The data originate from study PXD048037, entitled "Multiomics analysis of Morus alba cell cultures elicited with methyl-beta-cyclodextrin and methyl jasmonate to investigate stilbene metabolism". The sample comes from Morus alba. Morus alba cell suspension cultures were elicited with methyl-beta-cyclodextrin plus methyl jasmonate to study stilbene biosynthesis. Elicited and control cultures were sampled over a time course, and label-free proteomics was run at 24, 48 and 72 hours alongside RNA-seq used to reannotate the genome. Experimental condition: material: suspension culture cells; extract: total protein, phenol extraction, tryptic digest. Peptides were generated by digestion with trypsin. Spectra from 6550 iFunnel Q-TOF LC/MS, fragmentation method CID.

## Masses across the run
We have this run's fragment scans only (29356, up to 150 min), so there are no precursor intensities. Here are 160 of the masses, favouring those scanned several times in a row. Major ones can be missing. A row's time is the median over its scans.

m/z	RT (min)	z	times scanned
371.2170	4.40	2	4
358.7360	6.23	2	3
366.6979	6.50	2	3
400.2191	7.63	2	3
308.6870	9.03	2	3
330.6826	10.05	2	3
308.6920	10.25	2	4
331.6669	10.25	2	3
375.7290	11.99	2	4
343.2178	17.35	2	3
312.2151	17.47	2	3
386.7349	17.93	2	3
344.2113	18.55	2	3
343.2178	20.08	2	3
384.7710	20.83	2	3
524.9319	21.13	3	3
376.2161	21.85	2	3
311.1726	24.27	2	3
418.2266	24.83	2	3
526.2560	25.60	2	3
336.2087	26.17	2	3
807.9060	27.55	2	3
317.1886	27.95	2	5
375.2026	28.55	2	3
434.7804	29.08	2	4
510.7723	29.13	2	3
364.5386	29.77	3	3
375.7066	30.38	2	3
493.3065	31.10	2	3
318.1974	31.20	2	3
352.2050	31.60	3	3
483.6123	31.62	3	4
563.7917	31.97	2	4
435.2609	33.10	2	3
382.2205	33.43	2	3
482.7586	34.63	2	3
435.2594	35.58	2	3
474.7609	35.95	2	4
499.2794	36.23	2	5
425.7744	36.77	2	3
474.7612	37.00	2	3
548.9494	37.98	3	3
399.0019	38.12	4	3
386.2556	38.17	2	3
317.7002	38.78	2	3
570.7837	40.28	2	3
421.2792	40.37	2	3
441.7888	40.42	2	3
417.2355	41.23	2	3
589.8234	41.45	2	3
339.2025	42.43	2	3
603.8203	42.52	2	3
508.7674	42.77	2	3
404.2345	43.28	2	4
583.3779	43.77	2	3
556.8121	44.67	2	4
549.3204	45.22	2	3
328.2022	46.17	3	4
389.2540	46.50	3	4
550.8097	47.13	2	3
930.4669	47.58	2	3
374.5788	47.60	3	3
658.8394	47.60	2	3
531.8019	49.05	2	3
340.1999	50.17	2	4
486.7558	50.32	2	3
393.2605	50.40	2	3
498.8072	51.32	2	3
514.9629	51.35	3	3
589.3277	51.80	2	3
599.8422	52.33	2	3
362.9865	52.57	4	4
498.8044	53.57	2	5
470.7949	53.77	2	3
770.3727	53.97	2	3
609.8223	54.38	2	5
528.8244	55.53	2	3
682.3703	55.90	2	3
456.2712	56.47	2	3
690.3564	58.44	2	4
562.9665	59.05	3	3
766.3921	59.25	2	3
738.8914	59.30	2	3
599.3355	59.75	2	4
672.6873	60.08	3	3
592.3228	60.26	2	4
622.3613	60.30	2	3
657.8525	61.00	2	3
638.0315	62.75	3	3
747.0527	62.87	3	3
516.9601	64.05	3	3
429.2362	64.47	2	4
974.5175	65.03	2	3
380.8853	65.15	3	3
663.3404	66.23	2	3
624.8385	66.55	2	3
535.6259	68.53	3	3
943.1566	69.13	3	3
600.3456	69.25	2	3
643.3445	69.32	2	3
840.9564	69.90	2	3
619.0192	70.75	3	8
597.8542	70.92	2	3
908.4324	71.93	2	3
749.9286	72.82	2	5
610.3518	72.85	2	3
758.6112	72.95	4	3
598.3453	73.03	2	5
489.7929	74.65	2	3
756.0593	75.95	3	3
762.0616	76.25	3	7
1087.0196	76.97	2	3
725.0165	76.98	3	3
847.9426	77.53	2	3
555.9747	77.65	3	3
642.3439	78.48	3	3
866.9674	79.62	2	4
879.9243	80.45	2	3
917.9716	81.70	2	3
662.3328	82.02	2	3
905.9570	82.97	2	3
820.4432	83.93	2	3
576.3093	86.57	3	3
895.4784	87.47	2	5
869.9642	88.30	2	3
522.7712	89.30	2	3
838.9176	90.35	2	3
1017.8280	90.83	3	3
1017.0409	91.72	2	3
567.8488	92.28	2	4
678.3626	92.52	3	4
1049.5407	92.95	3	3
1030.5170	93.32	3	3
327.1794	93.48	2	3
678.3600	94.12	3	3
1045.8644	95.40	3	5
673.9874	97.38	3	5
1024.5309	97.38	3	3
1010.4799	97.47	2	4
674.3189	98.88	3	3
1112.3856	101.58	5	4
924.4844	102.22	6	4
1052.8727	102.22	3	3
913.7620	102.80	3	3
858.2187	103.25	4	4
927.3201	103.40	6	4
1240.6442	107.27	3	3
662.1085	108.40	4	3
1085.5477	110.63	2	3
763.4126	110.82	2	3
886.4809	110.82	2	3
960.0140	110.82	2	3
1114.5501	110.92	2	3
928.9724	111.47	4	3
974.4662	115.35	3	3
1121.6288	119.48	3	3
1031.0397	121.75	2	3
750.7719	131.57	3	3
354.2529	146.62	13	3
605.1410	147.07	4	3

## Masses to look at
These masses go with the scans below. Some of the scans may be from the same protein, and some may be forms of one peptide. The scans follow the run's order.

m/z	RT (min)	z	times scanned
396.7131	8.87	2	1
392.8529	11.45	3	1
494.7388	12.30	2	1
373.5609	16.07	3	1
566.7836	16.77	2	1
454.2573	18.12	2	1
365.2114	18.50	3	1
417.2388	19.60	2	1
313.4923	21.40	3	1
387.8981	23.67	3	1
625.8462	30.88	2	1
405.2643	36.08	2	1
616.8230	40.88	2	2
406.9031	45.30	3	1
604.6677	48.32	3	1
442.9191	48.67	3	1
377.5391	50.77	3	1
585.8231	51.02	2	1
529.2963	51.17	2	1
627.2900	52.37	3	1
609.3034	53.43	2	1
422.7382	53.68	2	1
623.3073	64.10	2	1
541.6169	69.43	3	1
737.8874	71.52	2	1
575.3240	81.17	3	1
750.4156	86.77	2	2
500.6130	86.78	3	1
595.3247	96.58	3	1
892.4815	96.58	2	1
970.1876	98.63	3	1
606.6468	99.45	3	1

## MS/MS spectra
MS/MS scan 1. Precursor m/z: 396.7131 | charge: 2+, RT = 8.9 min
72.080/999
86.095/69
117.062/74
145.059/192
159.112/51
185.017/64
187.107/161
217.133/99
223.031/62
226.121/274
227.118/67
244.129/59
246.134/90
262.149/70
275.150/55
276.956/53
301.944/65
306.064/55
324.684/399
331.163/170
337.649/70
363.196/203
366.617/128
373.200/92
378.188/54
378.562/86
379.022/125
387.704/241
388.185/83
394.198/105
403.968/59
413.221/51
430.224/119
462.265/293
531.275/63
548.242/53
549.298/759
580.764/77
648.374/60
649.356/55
Fragment annotation:
y(2) +SR	262.149
y(3) +T	363.196
y(4) +V	462.265
y(5) +S	549.298
y(5)++	275.150
y(6) +V	648.374
y(6)++	324.684
b(2) +GS	145.059
b(3) +V	244.129
b(4) +S	331.163
b(5) +V	430.224
b(6) +T	531.275
b(3)-H2O	226.121
prec-H2O++	387.704
int. SV-CO	159.112
int. SV	187.107
immonium V	72.080
Top candidate: GSVSVTSR [firm, 98%]

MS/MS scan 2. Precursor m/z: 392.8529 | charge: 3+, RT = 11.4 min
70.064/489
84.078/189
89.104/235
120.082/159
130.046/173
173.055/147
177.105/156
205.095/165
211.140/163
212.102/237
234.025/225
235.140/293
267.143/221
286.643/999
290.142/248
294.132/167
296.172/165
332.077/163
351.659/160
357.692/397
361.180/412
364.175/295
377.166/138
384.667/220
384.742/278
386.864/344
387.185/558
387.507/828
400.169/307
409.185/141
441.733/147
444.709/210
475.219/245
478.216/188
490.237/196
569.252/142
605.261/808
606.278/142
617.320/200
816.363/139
Fragment annotation:
y(2) +DR	290.142
y(3) +A	361.180
y(4) +N	475.219
y(5)++ +P	286.643
b(2) +GF	205.095
b(4) +RE	490.237
b(5) +D	605.261
b(6)++ +P	351.659
b(7) +N	816.363
y(8)-NH3++	478.216
b(5)-H2O++	294.132
b(7)-NH3++	400.169
int. PN	212.102
immonium P	70.064
immonium F	120.082
Top candidate: GFREDPNADR [firm, 99%]

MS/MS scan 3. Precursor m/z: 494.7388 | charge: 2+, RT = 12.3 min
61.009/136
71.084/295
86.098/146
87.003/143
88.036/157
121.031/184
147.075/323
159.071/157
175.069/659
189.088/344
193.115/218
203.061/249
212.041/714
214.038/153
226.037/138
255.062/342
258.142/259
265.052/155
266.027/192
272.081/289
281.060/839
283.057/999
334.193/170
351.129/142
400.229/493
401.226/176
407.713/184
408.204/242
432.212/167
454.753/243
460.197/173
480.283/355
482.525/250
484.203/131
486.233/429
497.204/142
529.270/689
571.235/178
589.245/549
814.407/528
Fragment annotation:
y(3) +PQR	400.229
y(4) +E	529.270
y(7) +DGL	814.407
y(7)++	407.713
b(2) +SS	175.069
b(5) +DGL	460.197
b(6) +E	589.245
b(6)-H2O	571.235
a(2)	147.075
prec-NH3++	486.233
immonium L/I	86.098
Top candidate: SSDGLEPQR [good, 90%]

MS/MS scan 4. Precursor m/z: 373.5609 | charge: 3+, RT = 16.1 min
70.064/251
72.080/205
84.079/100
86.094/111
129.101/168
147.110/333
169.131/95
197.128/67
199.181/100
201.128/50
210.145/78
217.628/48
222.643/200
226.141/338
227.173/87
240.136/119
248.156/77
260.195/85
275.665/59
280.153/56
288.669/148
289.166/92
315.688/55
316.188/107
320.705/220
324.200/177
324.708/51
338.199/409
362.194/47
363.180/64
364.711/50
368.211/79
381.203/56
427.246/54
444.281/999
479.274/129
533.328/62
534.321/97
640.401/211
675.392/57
Fragment annotation:
y(2) +TK	248.156
y(4) +PV	444.281
y(4)++	222.643
y(6) +PV	640.401
y(6)++	320.705
b(4)	479.274
b(4)++	240.136
b(5)++ +P	288.669
b(6) +V	675.392
b(6)++	338.199
y(1)-H2O	129.101
b(3)-H2O	362.194
b(3)-NH3	363.180
b(5)-NH3++	280.153
int. VP	197.128
immonium P	70.064
immonium V	72.080
Top candidate: KHNVPVPVTK [good, 90%]

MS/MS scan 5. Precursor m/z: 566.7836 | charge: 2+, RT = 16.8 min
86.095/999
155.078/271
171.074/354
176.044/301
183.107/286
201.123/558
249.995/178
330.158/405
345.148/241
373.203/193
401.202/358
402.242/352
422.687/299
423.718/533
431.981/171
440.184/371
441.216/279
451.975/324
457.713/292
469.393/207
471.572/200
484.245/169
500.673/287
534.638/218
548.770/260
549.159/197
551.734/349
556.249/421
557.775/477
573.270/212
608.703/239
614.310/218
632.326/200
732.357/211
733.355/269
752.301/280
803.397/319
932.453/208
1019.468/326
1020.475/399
Fragment annotation:
y(4)	402.242
y(7) +TNN[+0.9840]	732.357
y(8) +A	803.397
y(9) +E	932.453
y(10) +S	1019.468
b(2) +IS	201.123
b(4) +EA	401.202
y(9)-H2O++	457.713
b(5)-H2O	484.245
prec-H2O++	557.775
immonium L/I	86.095
y(10) isotope	1020.475
Top candidate: ISEATNN[+0.9840]GGLR [good, 95%]

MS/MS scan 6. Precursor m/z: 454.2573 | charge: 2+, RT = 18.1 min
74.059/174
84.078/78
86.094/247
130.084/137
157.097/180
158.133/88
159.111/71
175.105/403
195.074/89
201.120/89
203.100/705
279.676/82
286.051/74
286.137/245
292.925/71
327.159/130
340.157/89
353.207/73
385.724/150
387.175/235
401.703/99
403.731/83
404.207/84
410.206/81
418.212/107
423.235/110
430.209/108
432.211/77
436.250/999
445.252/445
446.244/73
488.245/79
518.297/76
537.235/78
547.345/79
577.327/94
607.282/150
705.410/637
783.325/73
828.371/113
Fragment annotation:
y(5)	547.345
y(7) +TG	705.410
y(7)++	353.207
y(8)++ +T	403.731
b(2) +TT	203.100
y(1)-NH3	130.084
b(3)-H2O	286.137
a(1)	74.059
a(2)	175.105
prec-H2O++	445.252
int. VT	201.120
immonium L/I	86.094
Top candidate: TTTGSVTLK [good, 85%]

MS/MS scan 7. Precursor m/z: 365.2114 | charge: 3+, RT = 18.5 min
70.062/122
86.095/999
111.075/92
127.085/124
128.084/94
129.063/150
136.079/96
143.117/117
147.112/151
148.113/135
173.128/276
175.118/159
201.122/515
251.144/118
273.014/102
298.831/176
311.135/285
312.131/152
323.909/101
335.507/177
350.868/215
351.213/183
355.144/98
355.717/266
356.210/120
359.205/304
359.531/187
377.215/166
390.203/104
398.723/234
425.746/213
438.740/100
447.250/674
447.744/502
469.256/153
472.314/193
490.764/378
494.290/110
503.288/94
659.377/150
Fragment annotation:
y(1) +R	175.118
y(5)	659.377
y(6)++ +H	398.723
y(7)++ +P	447.250
y(8)++ +S	490.764
b(2) +LS	201.122
y(7)-NH3++	438.740
a(2)	173.128
prec-H2O+++	359.205
prec-NH3+++	359.531
immonium L/I	86.095
Top candidate: LSPHK[+43.0058]EAIR [fair, 80%]

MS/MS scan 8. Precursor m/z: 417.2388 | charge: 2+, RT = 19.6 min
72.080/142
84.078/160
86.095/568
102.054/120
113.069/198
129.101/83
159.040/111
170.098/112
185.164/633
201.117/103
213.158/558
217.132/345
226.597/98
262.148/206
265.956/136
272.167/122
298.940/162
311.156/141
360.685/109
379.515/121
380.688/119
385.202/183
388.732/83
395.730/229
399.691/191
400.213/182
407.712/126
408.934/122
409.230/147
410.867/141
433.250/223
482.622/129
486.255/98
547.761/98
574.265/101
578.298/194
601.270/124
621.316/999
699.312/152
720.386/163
Fragment annotation:
y(2) +SR	262.148
y(3) +K[+43.0058]	433.250
y(5) +GM	621.316
y(5)++	311.156
y(6) +V	720.386
b(2) +LV	213.158
a(2)	185.164
immonium V	72.080
immonium L/I	86.095
Top candidate: LVGMK[+43.0058]SR [good, 90%]

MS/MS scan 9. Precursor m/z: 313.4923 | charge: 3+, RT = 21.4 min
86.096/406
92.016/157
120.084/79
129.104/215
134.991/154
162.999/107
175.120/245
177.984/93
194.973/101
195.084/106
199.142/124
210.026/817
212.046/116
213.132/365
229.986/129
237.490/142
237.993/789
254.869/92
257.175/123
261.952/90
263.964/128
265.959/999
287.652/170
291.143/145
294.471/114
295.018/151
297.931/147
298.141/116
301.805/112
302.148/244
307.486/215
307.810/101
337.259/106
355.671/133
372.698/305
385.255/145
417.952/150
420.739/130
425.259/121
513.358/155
Fragment annotation: -
Top candidate: none found

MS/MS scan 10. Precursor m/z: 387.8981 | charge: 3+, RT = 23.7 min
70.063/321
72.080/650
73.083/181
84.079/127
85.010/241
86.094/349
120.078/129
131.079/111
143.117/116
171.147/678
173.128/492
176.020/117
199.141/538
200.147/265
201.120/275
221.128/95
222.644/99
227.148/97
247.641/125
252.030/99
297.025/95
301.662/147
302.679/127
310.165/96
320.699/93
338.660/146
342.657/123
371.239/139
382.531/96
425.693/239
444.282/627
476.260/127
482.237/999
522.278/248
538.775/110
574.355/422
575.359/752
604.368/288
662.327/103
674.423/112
Fragment annotation: -
Top candidate: no confident match

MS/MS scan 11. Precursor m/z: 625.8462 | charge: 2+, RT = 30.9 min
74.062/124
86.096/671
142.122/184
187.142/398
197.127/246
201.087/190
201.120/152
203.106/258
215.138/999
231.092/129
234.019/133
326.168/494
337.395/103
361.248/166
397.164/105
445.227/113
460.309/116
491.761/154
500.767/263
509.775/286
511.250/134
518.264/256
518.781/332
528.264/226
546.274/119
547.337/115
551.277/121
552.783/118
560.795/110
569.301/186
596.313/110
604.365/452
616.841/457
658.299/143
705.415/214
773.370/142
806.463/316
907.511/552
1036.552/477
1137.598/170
Relative to scan 6, the neutral mass is about 343.18 Da heavier. Recurring here: that scan's y(5) and y(7). Moved by the same mass: scan 6's b(2) to 546.274 (b(5) here).
Fragment annotation:
y(3) +TLK	361.248
y(4) +V	460.309
y(5) +S	547.337
y(6) +G	604.365
y(7) +T	705.415
y(8) +T	806.463
y(9) +T	907.511
y(10) +E	1036.552
y(10)++	518.781
y(11) +T	1137.598
y(11)++	569.301
b(2) +IT	215.138
b(4) +ET	445.227
b(5) +T	546.274
y(10)-H2O++	509.775
y(11)-NH3++	560.795
b(2)-H2O	197.127
b(3)-H2O	326.168
b(5)-H2O	528.264
b(8)-H2O	773.370
a(2)	187.142
prec-H2O++	616.841
immonium L/I	86.096
Top candidate: ITETTTGSVTLK [firm, 99%]

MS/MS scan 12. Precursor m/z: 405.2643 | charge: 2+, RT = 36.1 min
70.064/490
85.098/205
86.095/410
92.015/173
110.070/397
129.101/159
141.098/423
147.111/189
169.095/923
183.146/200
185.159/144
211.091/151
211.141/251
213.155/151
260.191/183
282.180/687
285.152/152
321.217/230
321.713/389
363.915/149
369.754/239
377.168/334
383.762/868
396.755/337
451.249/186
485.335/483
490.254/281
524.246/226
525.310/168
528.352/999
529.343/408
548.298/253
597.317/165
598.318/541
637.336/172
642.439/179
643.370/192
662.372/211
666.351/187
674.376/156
Fragment annotation:
y(1) +K	147.111
y(2) +L	260.191
y(4) +PK[+43.0058]	528.352
y(5)++ +L	321.217
y(6)++ +P	369.754
b(2) +AP	169.095
b(3) +L	282.180
y(1)-H2O	129.101
prec-NH3++	396.755
immonium P	70.064
immonium L/I	86.095
Top candidate: APLPK[+43.0058]LK [good, 90%]

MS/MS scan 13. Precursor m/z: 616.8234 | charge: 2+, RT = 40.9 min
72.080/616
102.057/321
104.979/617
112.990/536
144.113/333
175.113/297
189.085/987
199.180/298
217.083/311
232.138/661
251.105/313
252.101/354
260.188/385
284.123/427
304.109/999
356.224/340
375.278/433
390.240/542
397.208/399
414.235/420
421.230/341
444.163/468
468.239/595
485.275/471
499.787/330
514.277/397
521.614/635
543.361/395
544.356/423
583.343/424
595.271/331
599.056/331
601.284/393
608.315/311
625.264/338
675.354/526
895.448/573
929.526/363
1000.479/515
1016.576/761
Fragment annotation:
y(2) +GR	232.138
y(5) +VIV	543.361
y(9)	929.526
y(10) +S	1016.576
b(2) +SE	217.083
b(3) +S	304.109
y(10)-H2O++	499.787
a(2)	189.085
prec-NH3++	608.315
immonium V	72.080
Top candidate: SESGTDIVIVGR [good, 90%]

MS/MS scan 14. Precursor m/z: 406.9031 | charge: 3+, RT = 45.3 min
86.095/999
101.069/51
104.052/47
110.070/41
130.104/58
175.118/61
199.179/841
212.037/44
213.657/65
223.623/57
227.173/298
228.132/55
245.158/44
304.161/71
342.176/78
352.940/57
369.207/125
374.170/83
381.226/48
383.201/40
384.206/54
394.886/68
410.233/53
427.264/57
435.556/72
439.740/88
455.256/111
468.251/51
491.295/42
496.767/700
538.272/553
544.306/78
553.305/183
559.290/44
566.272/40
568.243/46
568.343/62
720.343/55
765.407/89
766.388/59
Fragment annotation:
y(1) +R	175.118
y(2) +E	304.161
y(4) +PH	538.272
y(6) +NI	765.407
y(6)++	383.201
y(7)++ +I	439.740
y(8)++ +G	468.251
y(9)++ +G	496.767
y(10)++ +I	553.305
y(10)+++	369.207
b(2) +II	227.173
b(6)	568.343
y(10)-H2O++	544.306
a(2)	199.179
int. IN	228.132
int. GGIN	342.176
immonium L/I	86.095
immonium H	110.070
Top candidate: IIGGINIPHER [firm, 99%]

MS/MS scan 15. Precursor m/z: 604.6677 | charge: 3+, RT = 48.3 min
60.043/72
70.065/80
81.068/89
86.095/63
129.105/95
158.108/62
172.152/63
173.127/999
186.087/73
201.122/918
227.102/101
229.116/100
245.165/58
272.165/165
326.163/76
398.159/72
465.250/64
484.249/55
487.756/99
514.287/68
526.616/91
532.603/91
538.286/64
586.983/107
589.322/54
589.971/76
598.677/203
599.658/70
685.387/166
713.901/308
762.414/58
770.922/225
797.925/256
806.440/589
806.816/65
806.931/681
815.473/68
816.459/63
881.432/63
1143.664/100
Fragment annotation:
y(7)	815.473
y(10) +VTK	1143.664
y(12)++ +PE	685.387
y(13)++ +G	713.901
y(14)++ +N	770.922
y(15)++ +A	806.440
b(2) +SL	201.122
b(3) +A	272.165
y(9)-NH3++	514.287
y(14)-NH3++	762.414
y(15)-NH3++	797.925
a(2)	173.127
int. AN	186.087
int. PE	227.102
immonium P	70.065
immonium L/I	86.095
Top candidate: SLANGPEVTKPLLETSR [good, 90%]

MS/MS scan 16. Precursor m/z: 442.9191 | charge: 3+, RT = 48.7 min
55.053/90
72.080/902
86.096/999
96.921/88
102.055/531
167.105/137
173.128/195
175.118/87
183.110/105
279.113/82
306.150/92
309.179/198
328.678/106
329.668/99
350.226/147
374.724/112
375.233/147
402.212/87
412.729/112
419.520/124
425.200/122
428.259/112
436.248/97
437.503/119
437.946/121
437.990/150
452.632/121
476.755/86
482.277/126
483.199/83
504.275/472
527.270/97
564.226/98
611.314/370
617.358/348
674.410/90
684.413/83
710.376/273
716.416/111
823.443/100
Fragment annotation:
y(1) +R	175.118
y(3) +SI	375.233
y(4) +E	504.275
y(5) +L	617.358
y(5)++	309.179
y(6) +V	716.416
b(4)	482.277
b(5) +E	611.314
b(6) +V	710.376
b(8)++ +LE	476.755
immonium V	72.080
immonium L/I	86.096
immonium E	102.055
Top candidate: RVPEEVLESIR [firm, 99%]

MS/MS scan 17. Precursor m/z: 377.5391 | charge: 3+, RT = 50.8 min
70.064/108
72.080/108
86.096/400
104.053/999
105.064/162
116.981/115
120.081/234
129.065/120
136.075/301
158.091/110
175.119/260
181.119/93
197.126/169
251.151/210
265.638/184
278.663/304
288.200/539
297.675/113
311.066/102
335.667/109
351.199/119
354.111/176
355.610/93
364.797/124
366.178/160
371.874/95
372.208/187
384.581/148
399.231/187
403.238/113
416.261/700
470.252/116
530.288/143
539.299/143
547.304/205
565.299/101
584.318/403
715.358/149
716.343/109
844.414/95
Fragment annotation:
y(1) +R	175.119
y(2) +I	288.200
y(3) +Q	416.261
y(4) +M	547.304
b(2) +LH	251.151
b(5) +LGY	584.318
b(6) +M	715.358
y(1)-NH3	158.091
y(3)-NH3	399.231
y(4)-NH3++	265.638
b(4)-H2O	403.238
immonium L/I	86.096
immonium M	104.053
immonium Y	136.075
Top candidate: LHLGYMQIR [good, 90%]

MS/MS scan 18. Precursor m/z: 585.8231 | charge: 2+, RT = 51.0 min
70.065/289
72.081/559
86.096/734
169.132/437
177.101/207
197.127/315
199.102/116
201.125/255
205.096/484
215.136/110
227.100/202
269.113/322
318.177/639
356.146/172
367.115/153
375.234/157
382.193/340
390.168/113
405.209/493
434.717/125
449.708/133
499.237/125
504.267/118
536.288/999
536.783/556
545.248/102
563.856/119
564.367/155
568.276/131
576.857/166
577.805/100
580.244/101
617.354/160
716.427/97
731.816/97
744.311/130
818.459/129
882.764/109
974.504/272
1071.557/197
Relative to scan 16, the neutral mass is about 156.10 Da lighter. Shared peaks include scan 16's y(3), y(4), y(5) and y(6).
Fragment annotation:
y(3) +SIR	375.234
y(4) +E	504.267
y(5) +L	617.354
y(6) +V	716.427
y(8) +EE	974.504
y(9) +P	1071.557
y(9)++	536.288
b(2) +VP	197.127
a(2)	169.132
int. PE	227.100
int. PEE	356.146
immonium P	70.065
immonium V	72.081
immonium L/I	86.096
Top candidate: VPEEVLESIR [firm, 99%]

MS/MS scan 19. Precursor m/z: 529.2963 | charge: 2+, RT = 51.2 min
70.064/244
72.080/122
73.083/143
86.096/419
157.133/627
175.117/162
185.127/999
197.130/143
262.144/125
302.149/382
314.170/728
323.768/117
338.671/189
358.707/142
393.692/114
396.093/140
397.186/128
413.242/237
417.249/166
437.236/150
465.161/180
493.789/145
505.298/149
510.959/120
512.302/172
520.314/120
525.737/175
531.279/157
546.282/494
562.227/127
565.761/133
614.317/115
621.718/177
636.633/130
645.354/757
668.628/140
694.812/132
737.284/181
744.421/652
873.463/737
Fragment annotation:
y(1) +R	175.117
y(3) +EL	417.249
y(4) +E	546.282
y(5) +V	645.354
y(6) +V	744.421
y(7) +E	873.463
y(7)++	437.236
y(8)++ +L	493.789
b(2) +AL	185.127
b(3) +E	314.170
b(4) +V	413.242
b(5) +V	512.302
a(2)	157.133
immonium V	72.080
immonium L/I	86.096
Top candidate: ALEVVEELR [firm, 99%]

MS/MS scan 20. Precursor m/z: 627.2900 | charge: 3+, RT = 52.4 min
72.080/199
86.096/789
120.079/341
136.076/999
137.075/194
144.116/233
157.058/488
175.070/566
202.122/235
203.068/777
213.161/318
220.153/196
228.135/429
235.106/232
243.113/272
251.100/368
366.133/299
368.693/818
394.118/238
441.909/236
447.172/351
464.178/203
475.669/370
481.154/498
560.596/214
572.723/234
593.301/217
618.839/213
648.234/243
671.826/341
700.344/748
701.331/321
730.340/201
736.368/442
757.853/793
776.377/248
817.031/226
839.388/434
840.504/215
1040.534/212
Fragment annotation: -
Top candidate: unidentified

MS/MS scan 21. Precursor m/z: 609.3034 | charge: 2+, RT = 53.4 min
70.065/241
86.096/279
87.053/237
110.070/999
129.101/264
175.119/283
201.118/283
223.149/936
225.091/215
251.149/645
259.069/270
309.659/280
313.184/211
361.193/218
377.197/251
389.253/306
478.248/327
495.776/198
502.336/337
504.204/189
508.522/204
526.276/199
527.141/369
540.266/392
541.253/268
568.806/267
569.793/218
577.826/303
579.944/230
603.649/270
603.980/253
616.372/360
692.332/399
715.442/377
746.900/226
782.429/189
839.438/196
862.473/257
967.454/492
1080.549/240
Fragment annotation:
y(1) +R	175.119
y(6)	692.332
y(8) +QF	967.454
y(9) +L	1080.549
b(2) +HL	251.149
b(4) +QF	526.276
b(3)-H2O	361.193
immonium P	70.065
immonium L/I	86.096
immonium H	110.070
Top candidate: HLQFPSFADR [good, 90%]

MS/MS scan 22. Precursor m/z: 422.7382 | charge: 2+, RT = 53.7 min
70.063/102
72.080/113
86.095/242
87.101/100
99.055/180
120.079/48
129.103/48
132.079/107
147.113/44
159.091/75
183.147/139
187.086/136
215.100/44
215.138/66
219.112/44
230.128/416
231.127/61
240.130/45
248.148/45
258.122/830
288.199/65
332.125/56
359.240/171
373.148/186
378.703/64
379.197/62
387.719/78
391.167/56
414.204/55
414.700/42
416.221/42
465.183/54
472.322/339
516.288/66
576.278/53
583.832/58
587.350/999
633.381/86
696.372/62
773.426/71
Fragment annotation:
y(2) +LR	288.199
y(3) +A	359.240
y(4) +I	472.322
y(5) +D	587.350
y(6) +W	773.426
b(2) +AW	258.122
b(3) +D	373.148
y(6)-NH3++	378.703
a(2)	230.128
immonium L/I	86.095
immonium W	159.091
Top candidate: AWDIALR [firm, 99%]

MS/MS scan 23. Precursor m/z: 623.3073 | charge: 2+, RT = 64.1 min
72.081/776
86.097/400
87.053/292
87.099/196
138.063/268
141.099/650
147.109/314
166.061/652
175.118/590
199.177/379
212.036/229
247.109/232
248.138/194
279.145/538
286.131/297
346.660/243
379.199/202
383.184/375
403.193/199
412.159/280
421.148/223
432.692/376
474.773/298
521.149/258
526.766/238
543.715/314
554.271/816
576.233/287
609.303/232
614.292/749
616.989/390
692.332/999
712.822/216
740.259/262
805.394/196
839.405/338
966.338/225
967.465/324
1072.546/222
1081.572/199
Against scan 21, this peptide measures about 28.01 Da heavier. The peaks in common include scan 21's y(1), y(6) and y(8). Moved by the same mass: scan 21's b(4) to 554.271.
Fragment annotation:
y(1) +R	175.118
y(6)	692.332
y(7) +F	839.405
y(8) +Q	967.465
b(1) +[+27.9949]-H	166.061
b(2) +L	279.145
b(4) +QF	554.271
prec-H2O++	614.292
immonium L/I	86.097
Top candidate: [+27.9949]-HLQFPSFADR [fair, 80%]

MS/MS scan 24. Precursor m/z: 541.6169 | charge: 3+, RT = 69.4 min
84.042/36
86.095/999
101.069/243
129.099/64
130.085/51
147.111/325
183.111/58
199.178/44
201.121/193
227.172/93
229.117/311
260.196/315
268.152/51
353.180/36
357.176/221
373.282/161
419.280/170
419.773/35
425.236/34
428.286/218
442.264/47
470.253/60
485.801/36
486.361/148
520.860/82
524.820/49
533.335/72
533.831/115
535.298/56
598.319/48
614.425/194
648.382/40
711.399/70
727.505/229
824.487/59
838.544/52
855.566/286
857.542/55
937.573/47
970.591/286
Fragment annotation:
y(5)	535.298
y(5)++	268.152
y(6) +L	648.382
immonium L/I	86.095
Top candidate: GVYETPGGTILFAAAR [tentative, 60%]
Probable second peptide in the scan: LDQLQLLLK (2+, m/z 542.34): y(1) 147.111, b(2) 229.117, y(2) 260.196, b(3) 357.176, y(3) 373.282, y(4) 486.361, b(5) 598.319, y(5) 614.425, b(6) 711.399, y(6) 727.505, b(7) 824.487, y(7) 855.566, b(8) 937.573, y(8) 970.591

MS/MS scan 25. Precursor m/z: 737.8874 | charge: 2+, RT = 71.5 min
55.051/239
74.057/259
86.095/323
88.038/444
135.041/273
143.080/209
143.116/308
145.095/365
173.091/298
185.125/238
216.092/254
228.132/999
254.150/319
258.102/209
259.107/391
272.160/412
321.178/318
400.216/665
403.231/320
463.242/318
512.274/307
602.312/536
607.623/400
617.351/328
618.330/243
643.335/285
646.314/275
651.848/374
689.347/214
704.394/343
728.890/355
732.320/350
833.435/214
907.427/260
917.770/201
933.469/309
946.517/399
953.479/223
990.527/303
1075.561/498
Fragment annotation:
y(3) +LDR	403.231
y(5) +LT	617.351
y(6) +S	704.394
y(7) +E	833.435
y(8) +L	946.517
y(9) +E	1075.561
y(10)++ +Q	602.312
y(11)++ +V	651.848
b(2) +TA	173.091
b(3) +V	272.160
b(4) +Q	400.216
y(11)-NH3++	643.335
b(3)-H2O	254.150
b(9)-H2O	953.479
a(2)	145.095
prec-H2O++	728.890
int. VQ	228.132
immonium L/I	86.095
immonium D	88.038
Top candidate: TAVQELESLTLDR [firm, 99%]

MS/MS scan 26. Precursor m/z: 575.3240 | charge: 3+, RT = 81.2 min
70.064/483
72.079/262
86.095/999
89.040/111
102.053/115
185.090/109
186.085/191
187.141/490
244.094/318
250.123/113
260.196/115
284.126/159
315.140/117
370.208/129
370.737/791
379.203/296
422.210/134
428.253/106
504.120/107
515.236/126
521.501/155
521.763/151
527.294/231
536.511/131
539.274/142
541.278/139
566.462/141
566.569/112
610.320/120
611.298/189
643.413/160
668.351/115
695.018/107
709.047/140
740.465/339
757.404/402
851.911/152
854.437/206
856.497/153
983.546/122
Fragment annotation:
y(2) +LK	260.196
y(6)	643.413
y(7) +P	740.465
y(7)++	370.737
y(8)++ +D	428.253
y(10) +GA	983.546
b(2) +AN	186.085
b(5) +LSE	515.236
b(6)-H2O	610.320
b(6)-NH3	611.298
int. GAD	244.094
int. ADP	284.126
immonium P	70.064
immonium V	72.079
immonium L/I	86.095
Top candidate: ANLSELLGADPAVVNLK [good, 90%]

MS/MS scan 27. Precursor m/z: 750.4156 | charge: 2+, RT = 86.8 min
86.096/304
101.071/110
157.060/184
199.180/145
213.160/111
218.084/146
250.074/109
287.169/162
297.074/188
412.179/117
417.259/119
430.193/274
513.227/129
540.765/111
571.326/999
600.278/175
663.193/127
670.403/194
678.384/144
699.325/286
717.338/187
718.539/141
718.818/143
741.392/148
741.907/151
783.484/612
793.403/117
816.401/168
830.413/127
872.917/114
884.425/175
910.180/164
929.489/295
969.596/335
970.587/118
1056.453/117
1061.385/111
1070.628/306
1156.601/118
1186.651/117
Fragment annotation:
y(4)	571.326
y(5) +V	670.403
y(6) +I	783.484
y(8) +SV	969.596
y(9) +T	1070.628
y(12)++ +GLD	678.384
b(5)	430.193
b(8) +TSV	717.338
b(9) +I	830.413
b(10) +V	929.489
b(5)-H2O	412.179
b(6)-H2O	513.227
b(8)-H2O	699.325
prec-NH3++	741.907
int. VI	213.160
immonium L/I	86.096
Top candidate: SGGLDTSVIVPWLR [good, 90%]

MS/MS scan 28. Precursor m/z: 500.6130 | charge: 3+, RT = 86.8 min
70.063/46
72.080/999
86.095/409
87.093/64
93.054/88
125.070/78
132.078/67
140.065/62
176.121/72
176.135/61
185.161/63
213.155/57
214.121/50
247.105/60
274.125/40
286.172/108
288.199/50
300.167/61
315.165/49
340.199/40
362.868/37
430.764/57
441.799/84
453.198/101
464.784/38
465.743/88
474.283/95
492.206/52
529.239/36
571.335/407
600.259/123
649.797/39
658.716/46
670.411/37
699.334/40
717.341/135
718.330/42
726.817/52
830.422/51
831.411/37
Same neutral mass as scan 27, at another charge and at about the same time. Shared peaks include scan 27's b(8), b(9), y(4) and y(5).
Fragment annotation:
y(2) +LR	288.199
y(3) +W	474.283
y(4) +P	571.335
y(4)++	286.172
y(5) +V	670.411
b(4)	315.165
b(8)	717.341
b(9) +I	830.422
b(7)-H2O	600.259
b(8)-H2O	699.334
immonium P	70.063
immonium V	72.080
immonium L/I	86.095
Top candidate: SGGLDTSVIVPWLR [good, 90%]

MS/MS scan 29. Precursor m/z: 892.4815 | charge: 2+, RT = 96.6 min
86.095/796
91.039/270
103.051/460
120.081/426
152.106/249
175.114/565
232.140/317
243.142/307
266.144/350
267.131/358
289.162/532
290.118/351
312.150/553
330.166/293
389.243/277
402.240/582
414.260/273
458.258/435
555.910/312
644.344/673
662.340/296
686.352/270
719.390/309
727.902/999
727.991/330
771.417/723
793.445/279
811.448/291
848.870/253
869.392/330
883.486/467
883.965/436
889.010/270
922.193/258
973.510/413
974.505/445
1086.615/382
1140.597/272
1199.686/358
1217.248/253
Fragment annotation:
y(2) +GR	232.140
y(3) +G	289.162
y(4) +I	402.240
y(6) +NQ	644.344
y(9) +SEL	973.510
y(11) +LL	1199.686
y(14)++ +PAS	727.902
y(15)++ +S	771.417
b(3) +ELS	330.166
b(8)	811.448
b(11) +SEL	1140.597
y(14)-NH3++	719.390
b(3)-H2O	312.150
b(8)-H2O	793.445
prec-H2O++	883.486
prec-NH3++	883.965
immonium L/I	86.095
y(9) isotope	974.505
Top candidate: ELSPASLLSELNQIGGR [firm, 99%]

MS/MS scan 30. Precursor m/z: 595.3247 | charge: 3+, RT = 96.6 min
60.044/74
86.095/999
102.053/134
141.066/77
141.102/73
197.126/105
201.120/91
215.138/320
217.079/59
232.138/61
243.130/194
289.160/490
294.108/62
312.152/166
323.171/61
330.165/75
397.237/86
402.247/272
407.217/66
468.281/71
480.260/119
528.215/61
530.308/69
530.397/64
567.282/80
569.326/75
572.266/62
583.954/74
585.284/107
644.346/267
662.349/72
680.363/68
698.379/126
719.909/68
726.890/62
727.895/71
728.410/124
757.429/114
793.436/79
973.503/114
The same neutral mass as scan 29, in a different charge state and at about the same time. Recurring here: scan 29's b(3), y(2), y(3), y(4), y(6), y(9) and y(14)++.
Fragment annotation:
y(2) +GR	232.138
y(3) +G	289.160
y(4) +I	402.247
y(5) +Q	530.308
y(6) +N	644.346
y(7) +L	757.429
y(9) +SE	973.503
y(14)++	727.895
b(2) +EL	243.130
b(3) +S	330.165
b(6) +PAS	585.284
b(7) +L	698.379
b(3)-H2O	312.152
b(6)-H2O	567.282
b(7)-H2O	680.363
b(8)-H2O	793.436
a(1)	102.053
a(2)	215.138
int. SE	217.079
int. PASLLS	569.326
immonium S	60.044
immonium L/I	86.095
Top candidate: ELSPASLLSELNQIGGR [firm, 99%]

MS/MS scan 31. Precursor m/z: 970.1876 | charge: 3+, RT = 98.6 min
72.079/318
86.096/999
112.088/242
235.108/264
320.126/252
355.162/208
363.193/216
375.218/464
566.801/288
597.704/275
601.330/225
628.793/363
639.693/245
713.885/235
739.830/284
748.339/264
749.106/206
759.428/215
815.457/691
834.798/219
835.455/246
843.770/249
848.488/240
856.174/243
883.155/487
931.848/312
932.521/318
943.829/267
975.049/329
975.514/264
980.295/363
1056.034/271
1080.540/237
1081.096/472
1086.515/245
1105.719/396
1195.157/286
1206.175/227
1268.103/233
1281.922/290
Fragment annotation:
y(3) +TSR	363.193
y(7)	815.457
y(13)++	713.885
y(20)++	1081.096
y(22)++ +DI	1195.157
b(3) +DFG	320.126
b(7)	748.339
a(2)	235.108
immonium V	72.079
immonium L/I	86.096
immonium R-NH3	112.088
Top candidate: DFGSIDILVHSLANGPEVTKPLLETSR [tentative, 60%]

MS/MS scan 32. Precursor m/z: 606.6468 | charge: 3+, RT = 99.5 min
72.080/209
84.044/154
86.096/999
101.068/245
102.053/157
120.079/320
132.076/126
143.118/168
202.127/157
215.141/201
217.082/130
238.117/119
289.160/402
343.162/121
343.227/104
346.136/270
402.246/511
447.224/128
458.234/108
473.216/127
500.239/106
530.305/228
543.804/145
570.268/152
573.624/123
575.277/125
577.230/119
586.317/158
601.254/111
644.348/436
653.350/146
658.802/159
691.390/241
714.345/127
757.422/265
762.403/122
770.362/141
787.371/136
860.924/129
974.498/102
Fragment annotation:
y(3) +GGR	289.160
y(4) +I	402.246
y(5) +Q	530.305
y(6) +N	644.348
y(7) +L	757.422
y(10)++ +LSE	543.804
y(15)-H2O++	762.403
b(3)-H2O	346.136
b(6)-H2O	601.254
b(7)-H2O	714.345
a(1)	102.053
int. SE	217.082
int. SPAS	343.162
immonium E-H2O	84.044
immonium L/I	86.096
immonium F	120.079
Top candidate: EFSPASLLSELNQIGGR [good, 90%]

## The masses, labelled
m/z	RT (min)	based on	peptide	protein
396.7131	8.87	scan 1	GSVSVTSR	argininosuccinate synthase (W9S1K2)
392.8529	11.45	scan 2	GFREDPNADR	RNA-binding protein 8A (W9RID6)
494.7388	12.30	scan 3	SSDGLEPQR	RNA-binding protein 8A (W9RID6)
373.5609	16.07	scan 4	KHNVPVPVTK	argininosuccinate synthase (W9S1K2)
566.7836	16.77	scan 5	ISEATNN[+0.9840]GGLR	argininosuccinate synthase (W9S1K2)
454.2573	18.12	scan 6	TTTGSVTLK	argininosuccinate synthase (W9S1K2)
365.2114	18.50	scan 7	LSPHK[+43.0058]EAIR (uncertain)	2-C-methyl-D-erythritol 2,4-cyclodiphosphate synthase (A0A0M3SH19), if the peptide is right
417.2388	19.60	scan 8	LVGMK[+43.0058]SR	argininosuccinate synthase (W9S1K2)
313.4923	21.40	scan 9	unassigned	-
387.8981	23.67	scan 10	unassigned	-
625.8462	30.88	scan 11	ITETTTGSVTLK	argininosuccinate synthase (W9S1K2)
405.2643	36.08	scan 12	APLPK[+43.0058]LK	RNA-binding protein 8A (W9RID6)
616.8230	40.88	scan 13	SESGTDIVIVGR	Uncharacterized protein (W9RZ32)
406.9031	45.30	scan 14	IIGGINIPHER	2-C-methyl-D-erythritol 2,4-cyclodiphosphate synthase (A0A0M3SH19)
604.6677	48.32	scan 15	SLANGPEVTKPLLETSR	Enoyl-[acyl-carrier-protein] reductase [NADH], chloroplastic (W9QYC5)
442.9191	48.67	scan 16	RVPEEVLESIR	Isocitrate dehydrogenase [NAD] regulatory subunit 1 (W9S8T8)
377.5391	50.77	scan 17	LHLGYMQIR	RNA-binding protein Luc7-like 2 (W9RF29)
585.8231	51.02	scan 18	VPEEVLESIR	Isocitrate dehydrogenase [NAD] regulatory subunit 1 (W9S8T8)
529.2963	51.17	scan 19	ALEVVEELR	RNA-binding protein Luc7-like 2 (W9RF29)
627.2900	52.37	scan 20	unassigned	-
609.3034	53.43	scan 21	HLQFPSFADR	Isocitrate dehydrogenase [NAD] regulatory subunit 1 (W9S8T8)
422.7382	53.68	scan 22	AWDIALR	peptidylprolyl isomerase (W9RQL9)
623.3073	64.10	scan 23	[+27.9949]-HLQFPSFADR (uncertain)	Isocitrate dehydrogenase [NAD] regulatory subunit 1 (W9S8T8), if the peptide is right
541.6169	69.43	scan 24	GVYETPGGTILFAAAR (uncertain)	argininosuccinate synthase (W9S1K2), if the peptide is right
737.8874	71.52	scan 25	TAVQELESLTLDR	argininosuccinate synthase (W9S1K2)
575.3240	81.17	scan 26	ANLSELLGADPAVVNLK	2-C-methyl-D-erythritol 2,4-cyclodiphosphate synthase (A0A0M3SH19)
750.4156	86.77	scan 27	SGGLDTSVIVPWLR	argininosuccinate synthase (W9S1K2)
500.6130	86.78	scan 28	SGGLDTSVIVPWLR	argininosuccinate synthase (W9S1K2)
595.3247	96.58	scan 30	ELSPASLLSELNQIGGR	argininosuccinate synthase (W9S1K2)
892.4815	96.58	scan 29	ELSPASLLSELNQIGGR	argininosuccinate synthase (W9S1K2)
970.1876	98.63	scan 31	DFGSIDILVHSLANGPEVTKPLLETSR (uncertain)	Enoyl-[acyl-carrier-protein] reductase [NADH], chloroplastic (W9QYC5), if the peptide is right
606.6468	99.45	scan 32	EFSPASLLSELNQIGGR	argininosuccinate synthase (W9S1K2)

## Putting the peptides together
- Scans 1, 4, 5, 6, 8, 11, 25, 27, 28, 29, 30 and 32: 10 peptides of argininosuccinate synthase (L484_002180, W9S1K2, Morus notabilis). These scans cover residues 29-42, 173-182, 246-262, 275-281, 294-306, 346-354, 358-365, 514-524, 760-776 and 857-868 of its 925 residues. Scan 24 may belong here too.
- Scans 2, 3 and 12: 3 peptides of RNA-binding protein 8A (L484_015324, W9RID6, Morus notabilis). These scans cover residues 35-41, 63-72 and 86-94 of its 193 residues.
- Scans 14 and 26: 2 peptides of 2-C-methyl-D-erythritol 2,4-cyclodiphosphate synthase (A0A0M3SH19, Morus alba). These scans cover residues 110-120 and 205-221 of its 248 residues. Scan 7 may belong here too.
- Scans 16, 18 and 21: 3 peptides of Isocitrate dehydrogenase [NAD] regulatory subunit 1 (L484_006591, W9S8T8, Morus notabilis). These scans cover residues 79-89 and 320-329 of its 366 residues. Scan 23 may belong here too.
- Scans 17 and 19: 2 peptides of RNA-binding protein Luc7-like 2 (L484_005579, W9RF29, Morus notabilis). These scans cover residues 170-178 and 310-318 of its 473 residues.